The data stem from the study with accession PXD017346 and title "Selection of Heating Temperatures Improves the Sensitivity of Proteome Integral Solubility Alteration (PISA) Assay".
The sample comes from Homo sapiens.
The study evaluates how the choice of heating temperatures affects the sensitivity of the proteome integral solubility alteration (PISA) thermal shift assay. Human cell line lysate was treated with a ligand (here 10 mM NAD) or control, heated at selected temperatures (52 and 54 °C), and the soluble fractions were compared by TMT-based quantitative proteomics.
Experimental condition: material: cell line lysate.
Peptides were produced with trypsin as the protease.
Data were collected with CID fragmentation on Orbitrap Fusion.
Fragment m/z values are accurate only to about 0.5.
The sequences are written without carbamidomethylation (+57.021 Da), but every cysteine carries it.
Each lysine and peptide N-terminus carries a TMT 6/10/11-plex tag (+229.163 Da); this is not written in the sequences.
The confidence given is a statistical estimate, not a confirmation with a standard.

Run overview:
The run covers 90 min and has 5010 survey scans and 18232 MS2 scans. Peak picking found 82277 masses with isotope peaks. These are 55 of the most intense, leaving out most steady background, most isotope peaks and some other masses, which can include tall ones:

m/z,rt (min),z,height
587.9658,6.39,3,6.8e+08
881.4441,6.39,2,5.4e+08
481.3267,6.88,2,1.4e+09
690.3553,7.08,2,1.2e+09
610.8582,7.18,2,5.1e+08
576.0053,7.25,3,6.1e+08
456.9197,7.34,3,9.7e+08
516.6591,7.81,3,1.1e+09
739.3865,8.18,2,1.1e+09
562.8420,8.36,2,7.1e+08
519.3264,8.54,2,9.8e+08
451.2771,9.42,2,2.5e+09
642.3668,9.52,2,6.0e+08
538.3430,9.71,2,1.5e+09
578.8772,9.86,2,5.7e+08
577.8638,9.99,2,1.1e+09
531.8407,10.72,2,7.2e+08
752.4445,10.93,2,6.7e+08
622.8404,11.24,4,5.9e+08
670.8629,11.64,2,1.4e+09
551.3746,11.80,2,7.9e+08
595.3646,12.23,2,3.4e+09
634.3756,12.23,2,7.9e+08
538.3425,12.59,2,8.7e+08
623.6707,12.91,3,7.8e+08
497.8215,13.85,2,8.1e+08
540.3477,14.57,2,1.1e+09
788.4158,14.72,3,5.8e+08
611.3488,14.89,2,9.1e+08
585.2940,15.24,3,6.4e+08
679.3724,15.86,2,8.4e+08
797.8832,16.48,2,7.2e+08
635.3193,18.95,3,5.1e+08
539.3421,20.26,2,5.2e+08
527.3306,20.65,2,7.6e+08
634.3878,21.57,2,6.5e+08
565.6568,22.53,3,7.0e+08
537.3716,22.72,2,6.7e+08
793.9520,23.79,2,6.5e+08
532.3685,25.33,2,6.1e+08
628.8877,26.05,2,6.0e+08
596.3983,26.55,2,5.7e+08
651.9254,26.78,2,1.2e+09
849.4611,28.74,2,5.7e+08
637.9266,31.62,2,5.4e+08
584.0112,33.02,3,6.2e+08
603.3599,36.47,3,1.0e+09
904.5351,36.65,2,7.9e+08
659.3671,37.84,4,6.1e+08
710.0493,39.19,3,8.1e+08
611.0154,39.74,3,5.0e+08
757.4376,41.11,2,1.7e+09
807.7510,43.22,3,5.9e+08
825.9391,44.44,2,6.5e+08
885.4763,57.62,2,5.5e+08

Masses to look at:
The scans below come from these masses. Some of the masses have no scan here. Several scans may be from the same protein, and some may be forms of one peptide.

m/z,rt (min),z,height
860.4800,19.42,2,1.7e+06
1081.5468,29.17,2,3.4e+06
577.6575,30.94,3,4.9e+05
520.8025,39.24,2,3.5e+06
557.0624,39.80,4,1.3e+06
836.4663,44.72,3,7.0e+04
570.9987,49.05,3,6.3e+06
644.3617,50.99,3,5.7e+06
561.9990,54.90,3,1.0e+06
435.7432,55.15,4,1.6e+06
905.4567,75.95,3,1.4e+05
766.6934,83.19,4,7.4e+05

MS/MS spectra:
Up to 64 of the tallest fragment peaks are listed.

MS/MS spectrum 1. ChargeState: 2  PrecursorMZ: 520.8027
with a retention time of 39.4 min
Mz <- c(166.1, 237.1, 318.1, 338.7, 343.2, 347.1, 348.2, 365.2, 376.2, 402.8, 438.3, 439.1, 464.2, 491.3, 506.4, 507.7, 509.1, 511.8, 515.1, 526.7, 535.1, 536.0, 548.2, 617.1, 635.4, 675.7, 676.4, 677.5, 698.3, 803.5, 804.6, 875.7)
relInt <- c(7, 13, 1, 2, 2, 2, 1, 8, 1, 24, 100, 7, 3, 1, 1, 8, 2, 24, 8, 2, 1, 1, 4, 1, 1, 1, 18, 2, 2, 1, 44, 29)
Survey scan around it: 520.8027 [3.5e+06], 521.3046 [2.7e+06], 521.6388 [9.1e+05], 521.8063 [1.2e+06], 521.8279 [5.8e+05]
Fragment annotation:
- y1+, 166.1
- y2+, 237.1
- b1+, 343.2
- y3+, 365.2
- precursor-H2O++, 511.8
- b4+, 676.4
- b4+ isotope, 677.5
- y6+, 698.3
- b5+, 804.6
- b6+, 875.7
Plausible peptides:
1. LYGIQAF (confident, 99%)

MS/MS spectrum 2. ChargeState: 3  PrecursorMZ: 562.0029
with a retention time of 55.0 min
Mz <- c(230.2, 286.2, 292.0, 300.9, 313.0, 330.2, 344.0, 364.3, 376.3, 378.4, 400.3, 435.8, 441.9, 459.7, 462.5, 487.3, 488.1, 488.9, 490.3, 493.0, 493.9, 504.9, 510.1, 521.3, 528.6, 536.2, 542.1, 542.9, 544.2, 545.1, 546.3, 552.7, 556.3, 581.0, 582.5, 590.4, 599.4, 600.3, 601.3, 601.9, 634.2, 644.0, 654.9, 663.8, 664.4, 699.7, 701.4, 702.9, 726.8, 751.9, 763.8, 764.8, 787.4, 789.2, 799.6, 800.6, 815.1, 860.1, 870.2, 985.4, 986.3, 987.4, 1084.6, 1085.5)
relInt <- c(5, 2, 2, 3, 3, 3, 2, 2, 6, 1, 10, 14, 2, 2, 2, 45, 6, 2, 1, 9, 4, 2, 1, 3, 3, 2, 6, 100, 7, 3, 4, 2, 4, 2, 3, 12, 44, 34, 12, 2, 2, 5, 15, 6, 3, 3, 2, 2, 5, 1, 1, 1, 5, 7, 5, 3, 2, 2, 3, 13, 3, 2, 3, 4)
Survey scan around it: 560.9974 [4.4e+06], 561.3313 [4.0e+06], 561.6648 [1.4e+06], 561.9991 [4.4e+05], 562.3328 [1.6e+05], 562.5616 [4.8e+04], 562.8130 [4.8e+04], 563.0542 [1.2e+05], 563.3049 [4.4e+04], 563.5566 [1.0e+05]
Fragment annotation:
- y1+, 376.3
- b5++, 400.3
- b6++, 435.8
- y2+, 487.3
- y7++, 493.0
- b8++, 542.9
- b9-H2O++, 590.4
- b9++, 599.4
- y3+, 600.3
- y3+ isotope, 601.3
- b10++, 654.9
- b5+, 799.6
- b5+ isotope, 800.6
- b7+, 985.4
- b7+ isotope, 986.3
- b8+, 1084.6
Plausible peptides:
1. DLLEVADVLE[-18.0106]K (fairly confident, 90%)

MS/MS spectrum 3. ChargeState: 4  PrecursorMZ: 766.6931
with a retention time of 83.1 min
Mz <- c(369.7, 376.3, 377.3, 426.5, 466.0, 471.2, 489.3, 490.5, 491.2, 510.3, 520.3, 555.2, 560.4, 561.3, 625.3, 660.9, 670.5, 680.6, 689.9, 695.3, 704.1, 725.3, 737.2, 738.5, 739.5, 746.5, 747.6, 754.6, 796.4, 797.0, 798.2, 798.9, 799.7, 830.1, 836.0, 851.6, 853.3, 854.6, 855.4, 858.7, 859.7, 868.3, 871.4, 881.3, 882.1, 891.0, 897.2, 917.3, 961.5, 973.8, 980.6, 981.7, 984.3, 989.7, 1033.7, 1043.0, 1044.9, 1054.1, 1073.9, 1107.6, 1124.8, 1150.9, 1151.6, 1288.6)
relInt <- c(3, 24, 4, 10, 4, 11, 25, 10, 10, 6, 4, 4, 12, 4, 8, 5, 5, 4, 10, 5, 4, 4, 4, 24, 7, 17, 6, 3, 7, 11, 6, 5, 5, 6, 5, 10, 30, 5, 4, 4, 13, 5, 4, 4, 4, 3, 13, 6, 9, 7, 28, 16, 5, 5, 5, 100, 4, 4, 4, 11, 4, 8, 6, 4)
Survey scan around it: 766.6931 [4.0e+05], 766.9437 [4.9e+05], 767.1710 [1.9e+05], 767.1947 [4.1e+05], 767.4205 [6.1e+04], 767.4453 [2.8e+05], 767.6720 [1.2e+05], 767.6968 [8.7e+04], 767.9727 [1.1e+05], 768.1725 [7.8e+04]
Fragment annotation:
- y1+, 376.3
- y1+ isotope, 377.3
- b6++, 426.5
- b2+, 471.2
- y2+, 489.3
- y2+ isotope, 490.5
- y3+, 560.4
- y3+ isotope, 561.3
- b4+, 625.3
- y12++, 737.2
- b5+, 738.5
- b5+ isotope, 739.5
- y4+, 746.5
- y4+ isotope, 747.6
- b6+, 851.6
- b14++, 853.3
- b7+, 980.6
- b7+ isotope, 981.7
- y7+, 989.7
- y18++, 1043.0
- y19++, 1107.6
Plausible peptides:
1. LQPGLLEPSELQGLGALEATAWALK (confident, 99%)

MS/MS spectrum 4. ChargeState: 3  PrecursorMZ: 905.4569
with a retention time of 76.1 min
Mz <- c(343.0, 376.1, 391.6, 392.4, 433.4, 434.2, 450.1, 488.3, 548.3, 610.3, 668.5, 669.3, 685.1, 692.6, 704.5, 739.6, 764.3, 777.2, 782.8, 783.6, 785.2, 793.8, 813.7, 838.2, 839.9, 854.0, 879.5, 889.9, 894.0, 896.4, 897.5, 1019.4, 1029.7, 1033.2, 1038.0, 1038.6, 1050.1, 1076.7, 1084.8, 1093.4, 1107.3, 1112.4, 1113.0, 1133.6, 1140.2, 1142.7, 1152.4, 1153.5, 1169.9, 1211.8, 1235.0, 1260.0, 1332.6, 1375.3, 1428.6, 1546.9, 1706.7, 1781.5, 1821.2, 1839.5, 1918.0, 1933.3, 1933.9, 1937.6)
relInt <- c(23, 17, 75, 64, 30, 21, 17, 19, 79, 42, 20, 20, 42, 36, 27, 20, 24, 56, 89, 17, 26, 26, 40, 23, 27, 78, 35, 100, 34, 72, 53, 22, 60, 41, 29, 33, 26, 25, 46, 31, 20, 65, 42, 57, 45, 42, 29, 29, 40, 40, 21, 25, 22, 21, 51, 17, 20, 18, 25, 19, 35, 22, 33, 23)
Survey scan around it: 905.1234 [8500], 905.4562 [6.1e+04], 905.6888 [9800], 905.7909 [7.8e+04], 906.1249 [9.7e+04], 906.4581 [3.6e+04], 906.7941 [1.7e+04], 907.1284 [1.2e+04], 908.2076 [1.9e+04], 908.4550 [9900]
Fragment annotation:
- y1+, 376.1
- y2+, 433.4
- y3+, 548.3
- y4+, 685.1
- y5-H2O+, 764.3
- b5+, 777.2
- y12++, 839.9
- y6+, 896.4
- b7-H2O+ or y15++, 1019.4
- y16++, 1076.7
- b8+, 1152.4
- b18++, 1169.9
- b10+, 1428.6
Plausible peptides:
1. VFSDVMEDLYNYINPHN[+0.9840]GK (fairly confident, 90%)

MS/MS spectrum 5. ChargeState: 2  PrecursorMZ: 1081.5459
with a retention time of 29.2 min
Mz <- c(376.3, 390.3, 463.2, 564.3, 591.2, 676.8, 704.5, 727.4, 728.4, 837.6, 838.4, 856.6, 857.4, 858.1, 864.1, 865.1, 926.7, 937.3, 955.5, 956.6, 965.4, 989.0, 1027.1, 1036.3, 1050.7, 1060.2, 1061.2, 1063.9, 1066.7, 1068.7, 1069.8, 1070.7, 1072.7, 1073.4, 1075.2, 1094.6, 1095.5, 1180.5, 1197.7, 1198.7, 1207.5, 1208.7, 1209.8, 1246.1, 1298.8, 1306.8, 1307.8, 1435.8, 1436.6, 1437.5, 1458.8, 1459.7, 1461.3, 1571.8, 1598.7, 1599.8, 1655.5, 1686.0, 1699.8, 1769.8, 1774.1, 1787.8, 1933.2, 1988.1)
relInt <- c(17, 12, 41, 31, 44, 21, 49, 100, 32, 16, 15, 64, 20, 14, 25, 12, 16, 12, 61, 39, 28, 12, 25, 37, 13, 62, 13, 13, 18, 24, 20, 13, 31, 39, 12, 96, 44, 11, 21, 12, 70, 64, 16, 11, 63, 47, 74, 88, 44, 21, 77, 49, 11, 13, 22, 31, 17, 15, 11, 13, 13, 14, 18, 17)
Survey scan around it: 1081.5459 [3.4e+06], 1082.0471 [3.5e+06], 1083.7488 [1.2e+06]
Fragment annotation:
- y1+, 376.3
- b1+, 390.3
- y2+, 463.2
- y3+, 564.3
- b3+, 591.2
- b4+, 704.5
- y4+, 727.4
- y4+ isotope, 728.4
- y5+, 856.6
- a6+, 937.3
- y6+, 955.5
- y6+ isotope, 956.6
- b6+, 965.4
- y7-H2O+, 1050.7
- y7+, 1068.7
- y7+ isotope, 1069.8
- precursor-H2O++, 1072.7
- precursor-NH3++, 1073.4
- b7+, 1094.6
- b7+ isotope, 1095.5
- y8+, 1197.7
- y8+ isotope, 1198.7
- b8+, 1207.5
- y9+, 1298.8
- b9+, 1306.8
- b10+, 1435.8
- b10+ isotope, 1436.6
- y10+, 1458.8
- y10+ isotope, 1459.7
- y11+, 1571.8
- b11+, 1598.7
- y12+, 1686.0
- b12+, 1699.8
- b13-NH3+, 1769.8
Plausible peptides:
1. CSNLCTEIVEYTSK (confident, 99%)

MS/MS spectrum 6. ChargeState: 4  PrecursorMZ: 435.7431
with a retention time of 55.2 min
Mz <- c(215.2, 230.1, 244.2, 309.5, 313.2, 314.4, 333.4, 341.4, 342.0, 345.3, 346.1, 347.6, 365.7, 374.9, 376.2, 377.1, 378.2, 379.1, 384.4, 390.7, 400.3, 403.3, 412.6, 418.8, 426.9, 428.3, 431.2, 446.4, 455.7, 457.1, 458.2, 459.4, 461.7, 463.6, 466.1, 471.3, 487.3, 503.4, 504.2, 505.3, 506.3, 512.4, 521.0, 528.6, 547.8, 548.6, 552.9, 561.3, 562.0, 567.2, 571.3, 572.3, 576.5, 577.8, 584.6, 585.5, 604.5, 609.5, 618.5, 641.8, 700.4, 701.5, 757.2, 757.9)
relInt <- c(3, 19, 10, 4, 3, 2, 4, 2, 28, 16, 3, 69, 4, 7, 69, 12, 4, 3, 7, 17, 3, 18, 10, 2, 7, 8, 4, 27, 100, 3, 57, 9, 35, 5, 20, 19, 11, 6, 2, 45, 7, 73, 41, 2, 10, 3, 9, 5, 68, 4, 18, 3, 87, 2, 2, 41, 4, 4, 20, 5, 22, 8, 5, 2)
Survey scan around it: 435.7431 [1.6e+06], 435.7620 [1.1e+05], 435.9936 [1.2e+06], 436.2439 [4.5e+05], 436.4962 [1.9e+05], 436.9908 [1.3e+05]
Compared with scan 2, this peptide measures about 55.96 Da heavier. Shared peaks include that scan's b5++ and y1+. Shifted by that mass, divided by the ion's charge: that scan's y7++ to 521.0.
Fragment annotation:
- b1+, 345.3
- y1+, 376.2
- y1+ isotope, 377.1
- b5++, 400.3
- b2+, 458.2
- b2+ isotope, 459.4
- y6++, 471.3
- y2-H2O+, 487.3
- y2+, 505.3
- y2+ isotope, 506.3
- b7++, 512.4
- y7++, 521.0
- b8-H2O++, 552.9
- b8++, 562.0
- b3+, 571.3
- b3+ isotope, 572.3
- y8++, 585.5
- b9++ or y3+, 618.5
- y9++, 641.8
- b4+, 700.4
- b4+ isotope, 701.5
Plausible peptides:
1. DLLEVADVLEK with a calcium ion in place of two protons (+37.947 Da) (unlocalised) (fairly confident, 90%)

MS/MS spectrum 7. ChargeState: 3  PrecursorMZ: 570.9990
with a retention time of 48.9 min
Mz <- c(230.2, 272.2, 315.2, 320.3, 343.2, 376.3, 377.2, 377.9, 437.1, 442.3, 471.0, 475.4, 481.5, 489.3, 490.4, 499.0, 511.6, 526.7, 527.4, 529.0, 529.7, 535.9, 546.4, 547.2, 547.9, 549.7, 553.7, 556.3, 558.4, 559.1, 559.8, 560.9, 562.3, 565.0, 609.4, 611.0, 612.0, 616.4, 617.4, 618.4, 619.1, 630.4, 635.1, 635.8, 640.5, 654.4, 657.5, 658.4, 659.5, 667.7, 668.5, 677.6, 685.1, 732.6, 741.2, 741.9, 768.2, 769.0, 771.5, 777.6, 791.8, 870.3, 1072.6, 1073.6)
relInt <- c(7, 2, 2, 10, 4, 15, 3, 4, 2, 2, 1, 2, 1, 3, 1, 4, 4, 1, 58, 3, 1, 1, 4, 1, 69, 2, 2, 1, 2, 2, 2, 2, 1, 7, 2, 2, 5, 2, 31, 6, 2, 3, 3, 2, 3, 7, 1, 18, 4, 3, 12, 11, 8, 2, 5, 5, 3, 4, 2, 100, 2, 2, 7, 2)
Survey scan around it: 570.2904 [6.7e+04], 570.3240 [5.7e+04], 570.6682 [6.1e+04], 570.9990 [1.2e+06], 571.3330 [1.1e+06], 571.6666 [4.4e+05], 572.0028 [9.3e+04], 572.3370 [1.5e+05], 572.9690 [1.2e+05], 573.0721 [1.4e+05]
Fragment annotation:
- b1+, 343.2
- y1+, 376.3
- y1+ isotope, 377.2
- b2+, 442.3
- y2+, 489.3
- y7++, 527.4
- y3+, 546.4
- b7++, 547.9
- b9++, 612.0
- y4+, 617.4
- y4+ isotope, 618.4
- a4+, 630.4
- b4+, 658.4
- b10++, 668.5
- y10++, 685.1
- b5+, 771.5
Plausible peptides:
1. LVSELWDAGIK with a sodium ion in place of a proton (+21.982 Da); the site is not settled (fairly confident, 90%)

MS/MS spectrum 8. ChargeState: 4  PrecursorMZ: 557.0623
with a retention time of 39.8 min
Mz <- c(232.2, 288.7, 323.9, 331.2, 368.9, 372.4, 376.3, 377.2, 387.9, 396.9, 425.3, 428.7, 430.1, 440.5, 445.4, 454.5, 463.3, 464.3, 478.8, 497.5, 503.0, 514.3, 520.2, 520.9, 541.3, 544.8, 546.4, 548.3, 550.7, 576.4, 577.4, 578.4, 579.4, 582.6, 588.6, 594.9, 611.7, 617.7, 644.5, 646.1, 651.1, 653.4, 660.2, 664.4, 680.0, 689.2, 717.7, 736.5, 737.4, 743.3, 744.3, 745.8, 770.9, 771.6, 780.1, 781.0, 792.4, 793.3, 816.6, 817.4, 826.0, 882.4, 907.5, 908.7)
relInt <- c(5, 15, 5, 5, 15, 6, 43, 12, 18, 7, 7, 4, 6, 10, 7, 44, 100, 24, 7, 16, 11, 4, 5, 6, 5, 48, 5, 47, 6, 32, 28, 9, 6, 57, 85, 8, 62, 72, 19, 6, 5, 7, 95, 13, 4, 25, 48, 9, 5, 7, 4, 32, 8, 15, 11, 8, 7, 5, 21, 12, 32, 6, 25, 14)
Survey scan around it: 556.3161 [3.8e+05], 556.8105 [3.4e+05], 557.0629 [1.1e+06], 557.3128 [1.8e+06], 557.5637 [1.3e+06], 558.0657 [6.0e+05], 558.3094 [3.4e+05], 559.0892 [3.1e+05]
Fragment annotation:
- y2++, 232.2
- y3++, 288.7
- y4++, 368.9
- y1+, 376.3
- y1+ isotope, 377.2
- y5++, 425.3
- y2+, 463.3
- y2+ isotope, 464.3
- b7++, 503.0
- y3+, 576.4
- b9-H2O++, 594.9
- y9++, 611.7
- b10-H2O++, 644.5
- b10++, 653.4
- y10++, 660.2
- b4+, 664.4
- b11++, 689.2
- y11++, 717.7
- y4+, 736.5
- y4+ isotope, 737.4
- b12++, 745.8
- b5+, 792.4
- b13-H2O++ or y13-NH3++, 816.6
- b6+, 907.5
- b6+ isotope, 908.7
Plausible peptides:
1. VTFSQDPTTVALCISK (confident, 99%)

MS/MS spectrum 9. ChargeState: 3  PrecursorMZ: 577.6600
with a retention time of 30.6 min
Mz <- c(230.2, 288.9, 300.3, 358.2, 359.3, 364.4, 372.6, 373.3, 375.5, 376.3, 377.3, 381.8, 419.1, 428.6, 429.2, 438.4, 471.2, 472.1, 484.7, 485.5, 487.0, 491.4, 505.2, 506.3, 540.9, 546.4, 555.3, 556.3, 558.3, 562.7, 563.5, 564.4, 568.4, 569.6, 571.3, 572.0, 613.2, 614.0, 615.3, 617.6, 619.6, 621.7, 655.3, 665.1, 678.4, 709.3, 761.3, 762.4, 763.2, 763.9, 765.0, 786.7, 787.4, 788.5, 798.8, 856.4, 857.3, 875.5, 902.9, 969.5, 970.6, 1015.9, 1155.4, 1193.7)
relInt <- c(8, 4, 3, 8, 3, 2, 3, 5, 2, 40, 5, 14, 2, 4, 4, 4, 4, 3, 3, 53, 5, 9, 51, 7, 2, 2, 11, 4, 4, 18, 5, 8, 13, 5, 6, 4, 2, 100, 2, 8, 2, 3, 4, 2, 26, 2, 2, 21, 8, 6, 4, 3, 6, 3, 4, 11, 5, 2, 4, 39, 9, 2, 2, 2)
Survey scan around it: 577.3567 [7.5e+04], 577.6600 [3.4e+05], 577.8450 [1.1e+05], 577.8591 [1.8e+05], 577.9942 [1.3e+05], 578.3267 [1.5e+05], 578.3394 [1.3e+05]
Fragment annotation:
- b1+, 358.2
- y1+, 376.3
- y1+ isotope, 377.3
- y4++, 381.8
- b6++, 485.5
- y2+, 505.2
- y2+ isotope, 506.3
- y3-H2O+, 558.3
- b3+, 568.4
- b3+ isotope, 569.6
- b8++, 614.0
- b9++ or y9-H2O++, 678.4
- y4+, 762.4
- y4+ isotope, 763.2
- b5+, 856.4
- b5+ isotope, 857.3
- y5+, 875.5
- b6+, 969.5
- b6+ isotope, 970.6
Plausible peptides:
1. QPLCQLWAEK (confident, 99%)

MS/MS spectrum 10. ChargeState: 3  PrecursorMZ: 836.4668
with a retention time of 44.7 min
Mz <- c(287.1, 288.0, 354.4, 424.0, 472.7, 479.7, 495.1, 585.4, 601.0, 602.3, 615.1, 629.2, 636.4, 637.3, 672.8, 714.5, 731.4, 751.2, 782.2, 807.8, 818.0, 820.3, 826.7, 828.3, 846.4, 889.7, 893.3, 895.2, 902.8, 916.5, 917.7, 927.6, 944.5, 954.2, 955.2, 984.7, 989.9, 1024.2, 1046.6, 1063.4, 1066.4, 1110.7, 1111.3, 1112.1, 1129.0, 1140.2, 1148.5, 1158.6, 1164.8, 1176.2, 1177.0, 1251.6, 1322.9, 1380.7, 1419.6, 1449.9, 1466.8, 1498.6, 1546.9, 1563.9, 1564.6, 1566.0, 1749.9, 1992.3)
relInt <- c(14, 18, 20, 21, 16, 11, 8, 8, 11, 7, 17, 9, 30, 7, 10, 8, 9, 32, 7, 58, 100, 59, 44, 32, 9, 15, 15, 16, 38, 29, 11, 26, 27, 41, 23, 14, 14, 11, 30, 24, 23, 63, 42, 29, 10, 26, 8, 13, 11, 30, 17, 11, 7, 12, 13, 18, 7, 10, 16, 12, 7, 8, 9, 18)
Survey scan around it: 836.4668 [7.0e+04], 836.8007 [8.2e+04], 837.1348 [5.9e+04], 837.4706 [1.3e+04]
Fragment annotation:
- b1+, 287.1
- y2+, 288.0
- b7++, 472.7
- b11++, 629.2
- b12++, 672.8
- b14++, 751.2
- y15++, 782.2
- b15++, 807.8
- b6-NH3+, 828.3
- b16++, 889.7
- y7+, 893.3
- y18++, 902.8
- a7+, 916.5
- b7+, 944.5
- b17++, 954.2
- b18++, 989.9
- b19++, 1046.6
- y9+, 1063.4
- b20++, 1110.7
- y21++, 1111.3
- y10+, 1164.8
- y11+, 1251.6
- y14+, 1466.8
- y15+, 1563.9
Plausible peptides:
1. GLFRAAVPSGASTGIYEALELR (confident, 99%)

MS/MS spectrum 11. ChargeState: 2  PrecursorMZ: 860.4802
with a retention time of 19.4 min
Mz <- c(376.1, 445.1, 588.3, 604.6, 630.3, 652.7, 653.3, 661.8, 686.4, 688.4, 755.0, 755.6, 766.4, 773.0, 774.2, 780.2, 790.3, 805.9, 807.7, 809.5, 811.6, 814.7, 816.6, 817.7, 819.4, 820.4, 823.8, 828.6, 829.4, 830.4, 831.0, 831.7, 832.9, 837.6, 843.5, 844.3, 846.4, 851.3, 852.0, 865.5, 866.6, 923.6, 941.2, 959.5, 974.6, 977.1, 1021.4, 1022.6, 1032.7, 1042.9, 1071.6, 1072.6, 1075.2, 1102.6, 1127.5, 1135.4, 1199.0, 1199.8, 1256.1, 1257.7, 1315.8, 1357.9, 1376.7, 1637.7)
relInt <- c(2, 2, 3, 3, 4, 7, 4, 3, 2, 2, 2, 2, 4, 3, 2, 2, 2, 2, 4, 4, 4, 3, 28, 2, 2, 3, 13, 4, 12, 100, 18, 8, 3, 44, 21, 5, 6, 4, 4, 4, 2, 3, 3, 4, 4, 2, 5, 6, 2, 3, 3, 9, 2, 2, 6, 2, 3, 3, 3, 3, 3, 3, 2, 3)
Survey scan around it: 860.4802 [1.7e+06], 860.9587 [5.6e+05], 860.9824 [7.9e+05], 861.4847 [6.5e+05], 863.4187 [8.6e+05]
Fragment annotation: no ion series assigned
Plausible peptides: no peptide assigned

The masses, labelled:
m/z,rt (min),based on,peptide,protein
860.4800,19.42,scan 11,unassigned,-
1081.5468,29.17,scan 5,CSNLCTEIVEYTSK,RRM1
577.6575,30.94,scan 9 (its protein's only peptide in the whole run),QPLCQLWAEK,SLCO4A1 (rests on one peptide)
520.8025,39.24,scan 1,LYGIQAF,GRPEL1
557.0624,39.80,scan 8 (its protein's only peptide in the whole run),VTFSQDPTTVALCISK,NECTIN2 (rests on one peptide)
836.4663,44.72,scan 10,GLFRAAVPSGASTGIYEALELR,ENO1 (or a close relative)
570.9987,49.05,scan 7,LVSELWDAGIK with a sodium ion in place of a proton (+21.982 Da); the site is not settled,HARS1
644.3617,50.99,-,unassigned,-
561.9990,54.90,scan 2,DLLEVADVLE[-18.0106]K,GRPEL1
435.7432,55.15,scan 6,"DLLEVADVLEK plus a calcium ion in place of two protons (+37.947 Da), site not determined",GRPEL1
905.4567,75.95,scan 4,VFSDVMEDLYNYINPHN[+0.9840]GK,RRM1
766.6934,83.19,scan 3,LQPGLLEPSELQGLGALEATAWALK,MICAL1

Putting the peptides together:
- Scans 1, 2 and 6: 2 peptides of GrpE protein homolog 1, mitochondrial (GRPEL1, Q9HAV7). These scans cover residues 101-107 and 110-120 of its 217 residues.
- Scans 4 and 5: 2 peptides of Ribonucleoside-diphosphate reductase large subunit (RRM1, P23921). These scans cover residues 93-111 and 425-438 of its 792 residues.